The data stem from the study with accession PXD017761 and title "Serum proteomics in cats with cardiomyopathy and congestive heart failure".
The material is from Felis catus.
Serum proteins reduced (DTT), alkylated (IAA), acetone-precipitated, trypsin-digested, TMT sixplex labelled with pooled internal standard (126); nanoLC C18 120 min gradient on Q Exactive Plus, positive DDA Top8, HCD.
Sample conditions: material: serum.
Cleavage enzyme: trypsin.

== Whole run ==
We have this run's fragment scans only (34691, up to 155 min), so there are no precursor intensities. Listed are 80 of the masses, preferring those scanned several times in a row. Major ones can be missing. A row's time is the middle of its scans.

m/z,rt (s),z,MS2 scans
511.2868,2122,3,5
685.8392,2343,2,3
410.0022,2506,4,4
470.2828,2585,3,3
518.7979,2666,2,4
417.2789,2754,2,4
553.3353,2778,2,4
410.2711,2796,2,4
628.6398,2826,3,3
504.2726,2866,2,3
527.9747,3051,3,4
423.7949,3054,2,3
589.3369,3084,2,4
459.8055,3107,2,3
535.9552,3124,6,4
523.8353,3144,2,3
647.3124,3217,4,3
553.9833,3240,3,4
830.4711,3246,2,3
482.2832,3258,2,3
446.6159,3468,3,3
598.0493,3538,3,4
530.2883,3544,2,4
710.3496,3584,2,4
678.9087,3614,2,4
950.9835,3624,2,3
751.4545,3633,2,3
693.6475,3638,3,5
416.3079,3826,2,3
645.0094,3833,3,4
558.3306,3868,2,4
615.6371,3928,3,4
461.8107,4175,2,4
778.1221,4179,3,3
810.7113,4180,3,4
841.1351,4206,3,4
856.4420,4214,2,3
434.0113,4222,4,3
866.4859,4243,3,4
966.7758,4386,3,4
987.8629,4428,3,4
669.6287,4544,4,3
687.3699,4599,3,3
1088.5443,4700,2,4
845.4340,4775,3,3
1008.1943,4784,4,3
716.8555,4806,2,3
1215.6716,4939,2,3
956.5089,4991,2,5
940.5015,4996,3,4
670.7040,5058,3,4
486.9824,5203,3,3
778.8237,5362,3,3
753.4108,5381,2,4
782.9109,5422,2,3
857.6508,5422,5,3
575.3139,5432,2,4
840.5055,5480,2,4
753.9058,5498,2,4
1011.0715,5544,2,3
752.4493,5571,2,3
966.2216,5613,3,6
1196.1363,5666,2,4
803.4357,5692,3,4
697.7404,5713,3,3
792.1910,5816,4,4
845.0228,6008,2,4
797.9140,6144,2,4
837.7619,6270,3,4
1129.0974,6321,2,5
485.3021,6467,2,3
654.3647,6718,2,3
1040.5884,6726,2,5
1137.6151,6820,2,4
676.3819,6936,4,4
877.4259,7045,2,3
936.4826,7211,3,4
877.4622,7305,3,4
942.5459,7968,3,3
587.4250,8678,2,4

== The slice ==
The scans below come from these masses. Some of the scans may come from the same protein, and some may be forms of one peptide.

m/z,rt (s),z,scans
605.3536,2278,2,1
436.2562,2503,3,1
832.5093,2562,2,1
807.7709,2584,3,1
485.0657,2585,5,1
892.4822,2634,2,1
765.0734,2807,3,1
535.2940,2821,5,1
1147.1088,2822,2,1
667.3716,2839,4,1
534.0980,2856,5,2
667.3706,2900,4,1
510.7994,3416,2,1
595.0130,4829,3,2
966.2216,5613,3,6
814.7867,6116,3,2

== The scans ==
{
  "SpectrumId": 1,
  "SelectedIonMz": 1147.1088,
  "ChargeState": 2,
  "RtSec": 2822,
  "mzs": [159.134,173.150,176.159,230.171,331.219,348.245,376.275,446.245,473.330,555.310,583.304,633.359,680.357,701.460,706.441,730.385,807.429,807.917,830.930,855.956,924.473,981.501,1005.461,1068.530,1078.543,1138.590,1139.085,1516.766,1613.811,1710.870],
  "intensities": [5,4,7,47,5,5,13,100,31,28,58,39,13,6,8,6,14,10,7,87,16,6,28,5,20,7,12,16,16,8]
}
Candidates, best first:
1. (tmt)-TDHPPGPK(tmt)PC(cam)DC(cam)PK(tmt) - 99%
Protein: Ig-like domain-containing protein (A0ABI7Y1J8)
Interpreted peaks:
230.171 intact tag
331.219 b1
376.275 y1
446.245 b2
473.330 y2
555.310 a3
583.304 b3
633.359 y3
680.357 b4
706.441 PPGPK(tmt) internal
807.429 y10++
830.930 b11++
855.956 y11++
1005.461 y6
1138.590 parent-NH3++
1139.085 parent-NH3++ 13C

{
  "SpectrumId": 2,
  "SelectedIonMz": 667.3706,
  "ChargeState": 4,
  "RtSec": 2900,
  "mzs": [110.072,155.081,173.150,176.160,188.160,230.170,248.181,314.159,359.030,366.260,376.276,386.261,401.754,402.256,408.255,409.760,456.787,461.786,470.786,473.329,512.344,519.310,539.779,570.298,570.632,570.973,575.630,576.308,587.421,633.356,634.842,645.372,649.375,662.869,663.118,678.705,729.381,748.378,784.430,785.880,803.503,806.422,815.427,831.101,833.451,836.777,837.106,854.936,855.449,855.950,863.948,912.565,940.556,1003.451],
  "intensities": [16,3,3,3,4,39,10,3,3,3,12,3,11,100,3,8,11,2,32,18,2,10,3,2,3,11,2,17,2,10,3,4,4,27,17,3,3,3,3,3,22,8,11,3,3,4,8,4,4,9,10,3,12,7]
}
Relative to scan 1, this peptide measures about 373.25 Da heavier. Shared peaks include that scan's y1, y2 and y3.
Candidates, best first:
1. (tmt)-K(tmt)TDHPP(ox)GPK(tmt)PC(cam)DC(cam)PK(tmt) - 55%
2. (tmt)-K(tmt)TDHPPGPK(tmt)P(ox)C(cam)DC(cam)PK(tmt) - 15%
3. something else - 30%
Protein: Ig-like domain-containing protein (A0ABI7Y1J8), if the peptide is right
Interpreted peaks (first sequence):
110.072 imm(H)
155.081 GP internal
230.170 intact tag
376.276 y1
402.256 b3++
461.786 b4-H2O++
470.786 b4++
473.329 y2
519.310 b5++
576.308 y11+++
587.421 b1
633.356 y3
662.869 parent-H2O++++
663.118 parent-NH3++++
678.705 b12+++
748.378 y4
803.503 b3
806.422 y10-H2O++
815.427 y10++
854.936 y11-H2O++
855.449 y11-NH3++
863.948 y11++
912.565 a4
940.556 b4

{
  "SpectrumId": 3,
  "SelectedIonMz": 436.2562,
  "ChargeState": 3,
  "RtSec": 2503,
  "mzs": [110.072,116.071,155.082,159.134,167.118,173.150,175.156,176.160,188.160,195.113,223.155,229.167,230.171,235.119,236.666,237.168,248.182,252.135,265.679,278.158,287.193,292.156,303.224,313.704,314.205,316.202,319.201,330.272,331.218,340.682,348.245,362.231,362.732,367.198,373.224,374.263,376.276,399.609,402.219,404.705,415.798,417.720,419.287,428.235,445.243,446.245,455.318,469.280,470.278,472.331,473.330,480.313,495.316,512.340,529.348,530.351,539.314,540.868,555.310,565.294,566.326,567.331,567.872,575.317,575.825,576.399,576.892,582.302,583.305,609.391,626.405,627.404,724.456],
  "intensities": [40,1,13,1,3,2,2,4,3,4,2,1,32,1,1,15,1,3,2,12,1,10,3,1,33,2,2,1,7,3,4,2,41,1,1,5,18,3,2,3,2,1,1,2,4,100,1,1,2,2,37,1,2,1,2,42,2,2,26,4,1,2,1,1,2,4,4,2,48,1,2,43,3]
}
Relative to scan 1, the neutral mass is about 986.46 Da lighter. Recurring here: scan 1's b1, b2, b3, y1 and y2. Shifted by that mass, divided by the ion's charge: that scan's y10++ to 314.205 (y4++ here), y11++ to 362.732 (y5++ here).
Candidates, best first:
1. (tmt)-TDHPPGPK(tmt) - 99%
Protein: Ig-like domain-containing protein (A0ABI7Y1J8)
Interpreted peaks:
110.072 imm(H)
155.082 PG internal
167.118 PP-CO internal
195.113 PP internal
230.171 intact tag
235.119 HP internal
237.168 y2++
252.135 PPG internal
265.679 y3++
292.156 b3++
303.224 a1
314.205 y4++
331.218 b1
340.682 b4++
362.732 y5++
376.276 y1
417.720 b6++
428.235 b2-H2O
446.245 b2
455.318 y2-H2O
473.330 y2
512.340 y3-H2O
530.351 y3
555.310 a3
565.294 b3-H2O
583.305 b3
609.391 y4-H2O
627.404 y4
724.456 y5

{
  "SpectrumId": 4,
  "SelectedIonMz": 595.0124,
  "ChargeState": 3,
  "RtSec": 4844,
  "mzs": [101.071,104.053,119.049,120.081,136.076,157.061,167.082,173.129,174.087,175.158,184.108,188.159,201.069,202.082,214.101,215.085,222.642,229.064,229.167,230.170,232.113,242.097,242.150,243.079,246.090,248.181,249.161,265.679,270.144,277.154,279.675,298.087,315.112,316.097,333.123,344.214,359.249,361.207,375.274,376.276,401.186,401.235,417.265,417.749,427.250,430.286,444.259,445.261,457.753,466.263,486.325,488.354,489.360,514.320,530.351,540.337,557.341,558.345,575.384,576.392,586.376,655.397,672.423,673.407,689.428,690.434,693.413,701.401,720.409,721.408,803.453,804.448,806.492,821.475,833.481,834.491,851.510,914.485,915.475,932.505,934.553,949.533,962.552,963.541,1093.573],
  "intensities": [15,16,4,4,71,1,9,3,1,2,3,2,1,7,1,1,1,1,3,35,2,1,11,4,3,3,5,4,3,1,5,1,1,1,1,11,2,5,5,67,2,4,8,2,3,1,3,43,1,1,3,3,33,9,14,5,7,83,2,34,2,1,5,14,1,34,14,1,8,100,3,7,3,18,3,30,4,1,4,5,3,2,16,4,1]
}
Candidates, best first:
1. (tmt)-NTLYLQMNSLK(tmt) - 95%
Protein: Ig-like domain-containing protein (A0ABI7Y1J8)
Interpreted peaks:
101.071 imm(Q)
104.053 imm(M)
136.076 imm(Y)
174.087 NS-CO internal
202.082 NS internal
230.170 intact tag
242.150 LQ internal
246.090 MN internal
249.161 LY-CO internal
277.154 LY internal
315.112 MNS-H2O internal
333.123 MNS internal
344.214 b1
359.249 y1-NH3
376.276 y1
417.265 a2
427.250 b2-H2O
445.261 b2
466.263 y6-H2O++
489.360 y2
530.351 a3
540.337 b3-H2O
558.345 b3
576.392 y3
672.423 y4-H2O
673.407 y4-NH3
690.434 y4
693.413 a4
720.409 y10++
721.408 b4
804.448 y5-NH3
806.492 a5
821.475 y5
834.491 b5
932.505 y6-NH3
934.553 a6
949.533 y6
962.552 b6

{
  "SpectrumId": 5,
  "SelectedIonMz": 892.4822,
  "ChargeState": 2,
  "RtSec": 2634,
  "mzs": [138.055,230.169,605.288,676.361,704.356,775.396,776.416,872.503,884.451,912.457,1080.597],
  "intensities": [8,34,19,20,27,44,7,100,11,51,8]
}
Candidates, best first:
1. (tmt)-TC(cam)NVAHPPSNTK(tmt) - 90%
Protein: Ig-like domain-containing protein (A0ABI7Y1J8)
Interpreted peaks:
230.169 intact tag
605.288 b3
676.361 a4
704.356 b4
775.396 b5
872.503 y6
912.457 b6
1080.597 y8

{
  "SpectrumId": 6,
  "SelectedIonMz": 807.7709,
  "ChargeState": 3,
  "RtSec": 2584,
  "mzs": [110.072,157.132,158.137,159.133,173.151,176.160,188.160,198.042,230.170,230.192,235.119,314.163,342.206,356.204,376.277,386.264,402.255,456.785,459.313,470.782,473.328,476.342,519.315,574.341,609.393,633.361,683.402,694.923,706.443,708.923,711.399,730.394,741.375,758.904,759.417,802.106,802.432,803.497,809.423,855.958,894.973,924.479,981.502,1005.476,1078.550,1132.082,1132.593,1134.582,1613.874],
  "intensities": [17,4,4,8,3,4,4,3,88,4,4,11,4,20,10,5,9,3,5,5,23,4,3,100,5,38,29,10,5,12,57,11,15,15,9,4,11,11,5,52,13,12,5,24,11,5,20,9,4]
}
Compared with scan 1, this peptide measures about 128.09 Da heavier. Recurring here: scan 1's y1, y2, y3, y6 and y11++. Shifted by that mass, divided by the ion's charge: that scan's b1 to 459.313 (b2 here), b2 to 574.341 (b3 here), b3 to 711.399 (b4 here), b11++ to 894.973 (b12++ here).
Candidates, best first:
1. K(tmt)TDHPPGPK(tmt)PC(cam)DC(cam)PK(tmt) - 95%
Protein: Ig-like domain-containing protein (A0ABI7Y1J8)
Interpreted peaks:
110.072 imm(H)
230.170 intact tag
235.119 HP internal
356.204 b4++
376.277 y1
459.313 b2
473.328 y2
574.341 b3
609.393 PGPK(tmt) internal
633.361 y3
683.402 a4
706.443 PPGPK(tmt) internal
708.923 b9++
711.399 b4
730.394 y8++
758.904 y9++
803.497 PPGPK(tmt)P internal
855.958 y11++
894.973 b12++
924.479 y12++
1005.476 y6

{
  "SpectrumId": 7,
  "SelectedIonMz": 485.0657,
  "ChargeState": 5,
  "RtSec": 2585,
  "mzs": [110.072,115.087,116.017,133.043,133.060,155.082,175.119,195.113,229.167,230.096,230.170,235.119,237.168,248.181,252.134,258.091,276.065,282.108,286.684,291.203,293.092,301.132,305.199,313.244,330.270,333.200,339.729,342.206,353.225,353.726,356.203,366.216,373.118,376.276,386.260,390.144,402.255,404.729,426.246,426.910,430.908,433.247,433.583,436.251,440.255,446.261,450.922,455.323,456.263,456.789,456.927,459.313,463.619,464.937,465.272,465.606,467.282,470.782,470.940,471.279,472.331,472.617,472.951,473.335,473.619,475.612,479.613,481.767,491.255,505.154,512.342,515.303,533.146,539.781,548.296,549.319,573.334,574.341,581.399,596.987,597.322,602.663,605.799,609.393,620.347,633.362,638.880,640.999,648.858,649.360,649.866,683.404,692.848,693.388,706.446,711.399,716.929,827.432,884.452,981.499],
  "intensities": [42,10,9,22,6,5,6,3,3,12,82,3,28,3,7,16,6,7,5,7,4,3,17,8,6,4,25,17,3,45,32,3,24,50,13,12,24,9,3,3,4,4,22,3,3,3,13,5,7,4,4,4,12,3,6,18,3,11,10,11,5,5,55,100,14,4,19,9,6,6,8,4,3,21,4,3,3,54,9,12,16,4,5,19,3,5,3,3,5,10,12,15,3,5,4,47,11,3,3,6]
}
The same neutral mass as scan 6, in a different charge state and at about the same time. Shared peaks include that scan's b2, b3, b4, b4++, y1 and y3.
Candidates, best first:
1. K(tmt)TDHPPGPK(tmt)PC(cam)DC(cam)PK(tmt) - 60%
2. (tmt)-KTDHPPGPK(tmt)PC(cam)DC(cam)PK(tmt) - 30%
Protein: Ig-like domain-containing protein (A0ABI7Y1J8)
Interpreted peaks (first sequence):
110.072 imm(H)
133.043 imm(C(cam))
230.170 intact tag
237.168 y2++
252.134 PPG internal
330.270 a1
356.203 b4++
373.118 PC(cam)D internal
376.276 y1
404.729 b5++
459.313 b2
472.951 b9+++
481.767 b7++
512.342 GPK(tmt) internal
533.146 PC(cam)DC(cam) internal
574.341 b3
596.987 b12+++
597.322 b12+++ 13C
609.393 PGPK(tmt) internal
633.362 y3
683.404 a4
693.388 b4-H2O
706.446 PPGPK(tmt) internal
711.399 b4
827.432 PK(tmt)PC(cam)D internal

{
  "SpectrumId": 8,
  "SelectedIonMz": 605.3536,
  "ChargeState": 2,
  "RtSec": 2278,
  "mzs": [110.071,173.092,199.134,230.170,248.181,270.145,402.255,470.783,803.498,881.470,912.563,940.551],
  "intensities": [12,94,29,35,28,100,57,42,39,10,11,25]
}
Candidates, best first:
1. (tmt)-K(tmt)TDHPPG - 95%
Protein: Ig-like domain-containing protein (A0ABI7Y1J8)
Interpreted peaks:
110.071 imm(H)
173.092 y2
230.170 intact tag
270.145 y3
470.783 b4++
803.498 b3
912.563 a4
940.551 b4

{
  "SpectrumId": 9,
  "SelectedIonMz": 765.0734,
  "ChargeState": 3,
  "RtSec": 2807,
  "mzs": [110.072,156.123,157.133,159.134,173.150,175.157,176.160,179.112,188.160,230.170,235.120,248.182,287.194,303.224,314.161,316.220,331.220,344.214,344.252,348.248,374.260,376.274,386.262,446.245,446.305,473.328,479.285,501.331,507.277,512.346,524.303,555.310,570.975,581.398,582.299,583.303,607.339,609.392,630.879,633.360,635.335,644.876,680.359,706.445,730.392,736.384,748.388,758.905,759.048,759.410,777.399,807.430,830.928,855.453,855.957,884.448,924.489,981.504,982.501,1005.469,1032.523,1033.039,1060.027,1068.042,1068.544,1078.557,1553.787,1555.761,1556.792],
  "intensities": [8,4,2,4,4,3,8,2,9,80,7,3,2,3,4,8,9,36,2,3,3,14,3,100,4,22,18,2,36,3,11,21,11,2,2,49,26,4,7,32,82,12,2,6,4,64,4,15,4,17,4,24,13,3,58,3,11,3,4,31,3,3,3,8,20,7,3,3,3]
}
The same neutral mass as scan 1, at another charge and at about the same time. Shared peaks include that scan's b4, b11++, y1, y2, y3, y6, y10++ and y11++.
Candidates, best first:
1. (tmt)-TDHPPGPK(tmt)PC(cam)DC(cam)PK(tmt) - 99%
Protein: Ig-like domain-containing protein (A0ABI7Y1J8)
Interpreted peaks:
110.072 imm(H)
230.170 intact tag
235.120 HP internal
303.224 a1
331.220 b1
376.274 y1
446.245 b2
473.328 y2
555.310 a3
570.975 y11+++
583.303 b3
609.392 PGPK(tmt) internal
633.360 y3
644.876 b8++
680.359 b4
706.445 PPGPK(tmt) internal
730.392 y8++
748.388 y4
758.905 y9++
759.410 y9++ 13C
777.399 b5
807.430 y10++
830.928 b11++
855.957 y11++
924.489 y12++
1005.469 y6

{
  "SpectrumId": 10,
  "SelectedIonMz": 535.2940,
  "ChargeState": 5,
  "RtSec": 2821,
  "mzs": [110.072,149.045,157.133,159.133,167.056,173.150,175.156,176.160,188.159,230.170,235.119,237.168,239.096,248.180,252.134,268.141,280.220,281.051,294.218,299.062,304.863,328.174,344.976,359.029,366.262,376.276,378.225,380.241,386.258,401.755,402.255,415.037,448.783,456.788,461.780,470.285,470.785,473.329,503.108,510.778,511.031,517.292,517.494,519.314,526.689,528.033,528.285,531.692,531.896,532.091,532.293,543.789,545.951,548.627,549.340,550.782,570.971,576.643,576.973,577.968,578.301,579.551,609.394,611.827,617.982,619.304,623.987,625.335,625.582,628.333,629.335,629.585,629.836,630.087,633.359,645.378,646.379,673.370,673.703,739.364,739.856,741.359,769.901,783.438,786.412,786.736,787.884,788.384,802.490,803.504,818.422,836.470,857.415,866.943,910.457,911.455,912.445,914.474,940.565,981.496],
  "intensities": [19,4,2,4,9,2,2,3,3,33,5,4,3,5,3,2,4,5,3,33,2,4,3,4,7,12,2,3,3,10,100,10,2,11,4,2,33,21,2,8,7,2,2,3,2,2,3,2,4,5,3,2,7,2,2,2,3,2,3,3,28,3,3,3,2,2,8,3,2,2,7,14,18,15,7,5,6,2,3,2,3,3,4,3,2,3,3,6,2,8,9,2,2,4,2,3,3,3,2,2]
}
Compared with scan 6, the neutral mass is about 251.14 Da heavier. The peaks in common include that scan's y1, y2 and y3.
Candidates, best first:
1. (tmt)-K(tmt)TDHPPGPK(tmt)PC(cam)DC(cam)PK(tmt) + a sodium ion in place of a proton (+21.982 Da) (site open) - 90%
Protein: Ig-like domain-containing protein (A0ABI7Y1J8)
Interpreted peaks:
110.072 imm(H)
230.170 intact tag
235.119 HP internal
237.168 y2++
252.134 PPG internal
294.218 b1++
376.276 y1
402.255 b3++
461.780 b4-H2O++
470.785 b4++
473.329 y2
519.314 b5++
531.692 parent-H2O^5
531.896 parent-H2O^5 13C
545.951 y10+++
549.340 b9+++
578.301 y11+++
609.394 PGPK(tmt) internal
623.987 y12+++
633.359 y3
769.901 y9++
803.504 b3
818.422 y10++
866.943 y11++
940.565 b4

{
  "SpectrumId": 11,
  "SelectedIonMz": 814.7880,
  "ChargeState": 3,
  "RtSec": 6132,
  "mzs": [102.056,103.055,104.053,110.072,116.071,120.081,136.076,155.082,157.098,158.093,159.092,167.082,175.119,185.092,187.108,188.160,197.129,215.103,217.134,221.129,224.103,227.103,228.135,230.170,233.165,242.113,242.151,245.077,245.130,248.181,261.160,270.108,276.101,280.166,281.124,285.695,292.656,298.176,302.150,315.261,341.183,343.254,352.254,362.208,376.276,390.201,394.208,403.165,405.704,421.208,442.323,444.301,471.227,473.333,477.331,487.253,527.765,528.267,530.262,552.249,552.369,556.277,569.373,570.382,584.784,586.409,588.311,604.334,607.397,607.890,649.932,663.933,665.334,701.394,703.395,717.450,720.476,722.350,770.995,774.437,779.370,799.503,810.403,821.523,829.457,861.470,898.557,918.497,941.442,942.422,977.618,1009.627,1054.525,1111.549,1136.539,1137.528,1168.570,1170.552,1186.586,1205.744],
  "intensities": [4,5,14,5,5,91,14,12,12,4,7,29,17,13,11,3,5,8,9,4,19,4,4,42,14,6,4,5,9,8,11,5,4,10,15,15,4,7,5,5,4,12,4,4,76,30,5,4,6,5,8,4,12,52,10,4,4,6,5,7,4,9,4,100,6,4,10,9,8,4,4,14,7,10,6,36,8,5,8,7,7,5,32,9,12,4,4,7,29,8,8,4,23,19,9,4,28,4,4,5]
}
Candidates, best first:
1. (tmt)-C(cam)PPPEMLGGPSIFIFPPK(tmt) - 99%
Protein: Ig-like domain-containing protein (A0ABI7Y1J8)
Interpreted peaks:
102.056 imm(E)
104.053 imm(M)
120.081 imm(F)
155.082 GP internal
157.098 PS-CO internal
167.082 PS-H2O internal
185.092 PS internal
224.103 GPS-H2O internal
227.103 PE internal
228.135 LGG internal
230.170 intact tag
233.165 IF-CO internal
242.113 GPS internal
245.130 ML internal
261.160 IF internal
280.166 PSI-H2O internal
285.695 y3++
298.176 PSI internal
362.208 a1
376.276 y1
390.201 b1
421.208 PPPE internal
471.227 PEML internal
473.333 y2
487.253 b2
552.249 PPPEM internal
552.369 y3-H2O
570.382 y3
665.334 PPPEML internal
717.450 y4
810.403 b5
941.442 b6
1054.525 b7
1111.549 b8
1168.570 b9

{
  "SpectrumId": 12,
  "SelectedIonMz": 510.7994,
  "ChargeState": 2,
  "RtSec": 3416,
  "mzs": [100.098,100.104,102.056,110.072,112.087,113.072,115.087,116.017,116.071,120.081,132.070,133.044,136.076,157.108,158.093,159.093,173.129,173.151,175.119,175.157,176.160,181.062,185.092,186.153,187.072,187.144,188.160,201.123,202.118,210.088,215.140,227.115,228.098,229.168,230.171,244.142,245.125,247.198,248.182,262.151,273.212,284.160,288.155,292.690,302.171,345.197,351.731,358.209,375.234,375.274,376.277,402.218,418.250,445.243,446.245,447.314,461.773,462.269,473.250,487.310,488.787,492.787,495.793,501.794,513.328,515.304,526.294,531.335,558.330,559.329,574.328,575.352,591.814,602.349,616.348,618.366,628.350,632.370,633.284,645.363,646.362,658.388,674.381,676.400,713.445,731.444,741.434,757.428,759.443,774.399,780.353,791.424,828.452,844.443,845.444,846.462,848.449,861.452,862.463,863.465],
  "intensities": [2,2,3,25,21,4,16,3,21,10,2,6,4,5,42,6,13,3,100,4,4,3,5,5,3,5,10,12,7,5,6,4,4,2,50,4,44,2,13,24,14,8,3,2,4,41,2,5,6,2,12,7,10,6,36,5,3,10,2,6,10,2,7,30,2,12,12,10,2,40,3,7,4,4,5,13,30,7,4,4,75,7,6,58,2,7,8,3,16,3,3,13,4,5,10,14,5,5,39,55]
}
Candidates, best first:
1. (tmt)-DTLSISR - 99%
Protein: Ig-like domain-containing protein (A0ABI7Y1J8)
Interpreted peaks:
112.087 imm(R-NH3)
157.108 y1-H2O
158.093 y1-NH3
173.129 LS-CO internal
175.119 y1
187.144 TL-CO internal
201.123 LS internal
215.140 TL internal
230.171 intact tag
244.142 y2-H2O
245.125 y2-NH3
262.151 y2
284.160 TLS-H2O internal
288.155 SIS internal
302.171 TLS internal
345.197 b1
358.209 y3-NH3
375.234 y3
418.250 a2
445.243 y4-NH3
446.245 b2
462.269 y4
501.794 parent-H2O++
531.335 a3
558.330 y5-NH3
559.329 b3
575.352 y5
618.366 a4
628.350 b4-H2O
646.362 b4
658.388 y6-H2O
676.400 y6
741.434 b5-H2O
759.443 b5

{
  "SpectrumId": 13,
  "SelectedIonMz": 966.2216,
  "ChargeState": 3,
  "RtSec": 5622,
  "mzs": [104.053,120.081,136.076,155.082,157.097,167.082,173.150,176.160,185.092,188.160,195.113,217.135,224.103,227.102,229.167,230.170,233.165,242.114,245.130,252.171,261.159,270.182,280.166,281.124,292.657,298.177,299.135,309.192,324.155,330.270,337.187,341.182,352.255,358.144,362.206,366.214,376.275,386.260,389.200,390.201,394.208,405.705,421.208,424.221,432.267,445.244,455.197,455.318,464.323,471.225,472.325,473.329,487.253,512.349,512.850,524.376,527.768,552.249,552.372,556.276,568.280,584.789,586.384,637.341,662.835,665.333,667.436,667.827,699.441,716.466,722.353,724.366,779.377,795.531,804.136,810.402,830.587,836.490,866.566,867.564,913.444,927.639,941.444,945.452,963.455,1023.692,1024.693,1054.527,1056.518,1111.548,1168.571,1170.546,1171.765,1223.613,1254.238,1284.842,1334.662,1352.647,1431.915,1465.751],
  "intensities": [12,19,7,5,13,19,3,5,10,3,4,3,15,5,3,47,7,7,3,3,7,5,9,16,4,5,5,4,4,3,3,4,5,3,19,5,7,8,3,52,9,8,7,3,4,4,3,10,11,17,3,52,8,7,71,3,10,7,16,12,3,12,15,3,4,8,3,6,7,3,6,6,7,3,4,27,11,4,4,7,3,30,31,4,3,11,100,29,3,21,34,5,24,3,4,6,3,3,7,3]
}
Compared with scan 11, the neutral mass is about 454.30 Da heavier. The peaks in common include that scan's b2, b5, b6, b7, b8, b9, y1 and y2. Shifted by that mass, divided by the ion's charge: that scan's y3 to 1024.693 (y5 here), y3++ to 512.850 (y5++ here), y4 to 1171.765 (y6 here).
Candidates, best first:
1. (tmt)-C(cam)PPPEMLGGPSIFIFPPK(tmt)PK(tmt) - 99%
Protein: Ig-like domain-containing protein (A0ABI7Y1J8)
Interpreted peaks:
104.053 imm(M)
120.081 imm(F)
155.082 GP internal
157.097 PS-CO internal
167.082 PS-H2O internal
185.092 PS internal
195.113 PP internal
217.135 ML-CO internal
224.103 GPS-H2O internal
227.102 PE internal
230.170 intact tag
233.165 IF-CO internal
242.114 GPS internal
245.130 ML internal
261.159 IF internal
280.166 PSI-H2O internal
298.177 PSI internal
299.135 GGPS internal
324.155 PPE internal
358.144 PEM internal
362.206 a1
376.275 y1
390.201 b1
421.208 PPPE internal
445.244 PSIF internal
455.197 PPEM internal
455.318 y2-H2O
464.323 y4++
471.225 PEML internal
473.329 y2
487.253 b2
512.850 y5++
552.249 PPPEM internal
552.372 PPK(tmt) internal
568.280 PPEML internal
586.384 y6++
665.333 PPPEML internal
699.441 FPPK(tmt) internal
716.466 y8++
804.136 y18+++
810.402 b5
830.587 y3
836.490 y19+++
913.444 a6
927.639 y4
941.444 b6
1024.693 y5
1054.527 b7
1111.548 b8
1168.571 b9
1171.765 y6
1254.238 y19++
1284.842 y7
1352.647 b11
1431.915 y8
1465.751 b12

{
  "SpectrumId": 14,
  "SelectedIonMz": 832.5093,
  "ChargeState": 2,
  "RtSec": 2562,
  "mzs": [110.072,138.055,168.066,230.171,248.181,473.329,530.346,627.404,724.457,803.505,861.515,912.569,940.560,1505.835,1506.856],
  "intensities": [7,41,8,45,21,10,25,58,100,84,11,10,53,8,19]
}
Relative to scan 3, this peptide measures about 357.26 Da heavier. The peaks in common include that scan's y2, y3, y4 and y5. Shifted by that mass: that scan's b2 to 803.505 (b3 here), b3 to 940.560 (b4 here).
Candidates, best first:
1. (tmt)-K(tmt)TDHPPGPK(tmt) - 99%
Protein: Ig-like domain-containing protein (A0ABI7Y1J8)
Interpreted peaks:
110.072 imm(H)
230.171 intact tag
473.329 y2
530.346 y3
627.404 y4
724.457 y5
803.505 b3
861.515 y6
912.569 a4
940.560 b4

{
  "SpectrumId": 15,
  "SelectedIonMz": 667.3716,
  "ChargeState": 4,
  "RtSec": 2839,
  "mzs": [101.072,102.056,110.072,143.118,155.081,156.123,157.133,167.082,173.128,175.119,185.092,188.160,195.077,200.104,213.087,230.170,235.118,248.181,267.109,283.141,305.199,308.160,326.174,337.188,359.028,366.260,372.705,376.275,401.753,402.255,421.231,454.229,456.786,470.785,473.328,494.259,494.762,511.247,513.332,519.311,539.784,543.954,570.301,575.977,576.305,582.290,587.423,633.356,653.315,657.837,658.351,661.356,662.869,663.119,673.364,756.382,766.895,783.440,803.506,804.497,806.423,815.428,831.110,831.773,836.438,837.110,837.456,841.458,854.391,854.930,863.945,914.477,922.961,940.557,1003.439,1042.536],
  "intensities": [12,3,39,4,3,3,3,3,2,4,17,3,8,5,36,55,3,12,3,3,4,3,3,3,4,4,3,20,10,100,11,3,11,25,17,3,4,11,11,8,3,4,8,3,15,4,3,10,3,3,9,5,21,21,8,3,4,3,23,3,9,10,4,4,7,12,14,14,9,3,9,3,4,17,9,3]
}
Compared with scan 6, the neutral mass is about 245.17 Da heavier. Recurring here: scan 6's y1, y2 and y3.
Candidates, best first:
1. (tmt)-K(tmt)TDHPP(ox)GPK(tmt)PC(cam)DC(cam)PK(tmt) - 50%
2. (tmt)-K(tmt)TDHPPGPK(tmt)P(ox)C(cam)DC(cam)PK(tmt) - 10%
3. (tmt)-K(tmt)TDHPPGP(ox)K(tmt)PC(cam)DC(cam)PK(tmt) - 10%
4. something else - 30%
Protein: Ig-like domain-containing protein (A0ABI7Y1J8), if the peptide is right
Interpreted peaks (first sequence):
110.072 imm(H)
155.081 GP internal
230.170 intact tag
235.118 HP internal
376.275 y1
402.255 b3++
470.785 b4++
473.328 y2
519.311 b5++
543.954 y10+++
576.305 y11+++
587.423 b1
633.356 y3
662.869 parent-H2O++++
663.119 parent-NH3++++
803.506 b3
806.423 y10-H2O++
815.428 y10++
940.557 b4

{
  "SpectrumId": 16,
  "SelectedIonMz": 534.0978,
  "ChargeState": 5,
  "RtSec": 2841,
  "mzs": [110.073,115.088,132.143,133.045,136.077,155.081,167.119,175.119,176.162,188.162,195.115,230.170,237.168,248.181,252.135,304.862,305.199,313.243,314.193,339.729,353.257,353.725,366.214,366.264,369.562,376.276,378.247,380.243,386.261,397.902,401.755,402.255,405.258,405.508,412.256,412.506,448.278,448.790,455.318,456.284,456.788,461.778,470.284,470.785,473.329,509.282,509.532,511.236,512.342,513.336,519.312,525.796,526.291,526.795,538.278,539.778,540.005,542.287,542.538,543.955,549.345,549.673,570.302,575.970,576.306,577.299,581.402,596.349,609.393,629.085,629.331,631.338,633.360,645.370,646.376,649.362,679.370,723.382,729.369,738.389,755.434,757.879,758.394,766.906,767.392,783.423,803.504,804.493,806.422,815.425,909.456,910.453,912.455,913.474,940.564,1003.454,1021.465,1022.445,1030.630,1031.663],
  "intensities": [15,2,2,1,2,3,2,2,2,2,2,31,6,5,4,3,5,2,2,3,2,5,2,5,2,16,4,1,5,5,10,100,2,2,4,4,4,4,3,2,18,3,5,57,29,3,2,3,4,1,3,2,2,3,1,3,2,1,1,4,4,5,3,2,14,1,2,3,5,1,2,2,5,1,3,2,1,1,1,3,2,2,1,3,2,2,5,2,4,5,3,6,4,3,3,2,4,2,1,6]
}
Compared with scan 6, the neutral mass is about 245.16 Da heavier. Recurring here: scan 6's y1, y2 and y3.
Candidates, best first:
1. (tmt)-K(tmt)TDHPPGPK(tmt)P(ox)C(cam)DC(cam)PK(tmt) - 75%
2. something else - 25%
Protein: Ig-like domain-containing protein (A0ABI7Y1J8), if the peptide is right
Interpreted peaks:
110.073 imm(H)
133.045 imm(C(cam))
155.081 PG internal
167.119 PP-CO internal
195.115 PP internal
230.170 intact tag
237.168 y2++
252.135 PPG internal
314.193 b4+++
376.276 y1
397.902 b7+++
402.255 b3++
455.318 y2-H2O
461.778 b4-H2O++
470.785 b4++
473.329 y2
511.236 y6++
512.342 GPK(tmt) internal
519.312 b5++
543.955 y10+++
576.306 y11+++
596.349 b7++
609.393 PGPK(tmt) internal
633.360 y3
738.389 y8++
758.394 y9-NH3++
766.906 y9++
803.504 b3
806.422 y10-H2O++
815.425 y10++
940.564 b4
1003.454 y6-H2O
1021.465 y6

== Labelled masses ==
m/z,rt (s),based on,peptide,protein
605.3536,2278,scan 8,(tmt)-K(tmt)TDHPPG,Ig-like domain-containing protein (A0ABI7Y1J8)
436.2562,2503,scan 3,(tmt)-TDHPPGPK(tmt),Ig-like domain-containing protein (A0ABI7Y1J8)
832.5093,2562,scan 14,(tmt)-K(tmt)TDHPPGPK(tmt),Ig-like domain-containing protein (A0ABI7Y1J8)
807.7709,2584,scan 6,K(tmt)TDHPPGPK(tmt)PC(cam)DC(cam)PK(tmt),Ig-like domain-containing protein (A0ABI7Y1J8)
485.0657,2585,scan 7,K(tmt)TDHPPGPK(tmt)PC(cam)DC(cam)PK(tmt) (site uncertain),Ig-like domain-containing protein (A0ABI7Y1J8)
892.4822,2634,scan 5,(tmt)-TC(cam)NVAHPPSNTK(tmt),Ig-like domain-containing protein (A0ABI7Y1J8)
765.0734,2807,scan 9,(tmt)-TDHPPGPK(tmt)PC(cam)DC(cam)PK(tmt),Ig-like domain-containing protein (A0ABI7Y1J8)
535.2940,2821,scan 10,"(tmt)-K(tmt)TDHPPGPK(tmt)PC(cam)DC(cam)PK(tmt), carrying a sodium ion in place of a proton (+21.982 Da) at an undetermined site",Ig-like domain-containing protein (A0ABI7Y1J8)
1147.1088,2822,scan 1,(tmt)-TDHPPGPK(tmt)PC(cam)DC(cam)PK(tmt),Ig-like domain-containing protein (A0ABI7Y1J8)
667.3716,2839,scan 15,(tmt)-K(tmt)TDHPP(ox)GPK(tmt)PC(cam)DC(cam)PK(tmt) (uncertain),"Ig-like domain-containing protein (A0ABI7Y1J8), if the peptide is right"
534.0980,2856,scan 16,(tmt)-K(tmt)TDHPPGPK(tmt)P(ox)C(cam)DC(cam)PK(tmt) (uncertain),"Ig-like domain-containing protein (A0ABI7Y1J8), if the peptide is right"
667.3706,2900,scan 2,(tmt)-K(tmt)TDHPP(ox)GPK(tmt)PC(cam)DC(cam)PK(tmt) (uncertain),"Ig-like domain-containing protein (A0ABI7Y1J8), if the peptide is right"
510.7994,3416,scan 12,(tmt)-DTLSISR,Ig-like domain-containing protein (A0ABI7Y1J8)
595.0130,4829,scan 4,(tmt)-NTLYLQMNSLK(tmt),Ig-like domain-containing protein (A0ABI7Y1J8)
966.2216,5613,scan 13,(tmt)-C(cam)PPPEMLGGPSIFIFPPK(tmt)PK(tmt),Ig-like domain-containing protein (A0ABI7Y1J8)
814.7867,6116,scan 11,(tmt)-C(cam)PPPEMLGGPSIFIFPPK(tmt),Ig-like domain-containing protein (A0ABI7Y1J8)

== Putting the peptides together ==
- Scans 1, 3, 4, 5, 6, 7, 8, 9, 10, 11, 12, 13 and 14: 10 peptides of Ig-like domain-containing protein (A0ABI7Y1J8). These scans cover residues 96-106, 218-229 and 236-277 of its 471 residues. Scans 2, 15 and 16 may belong here too.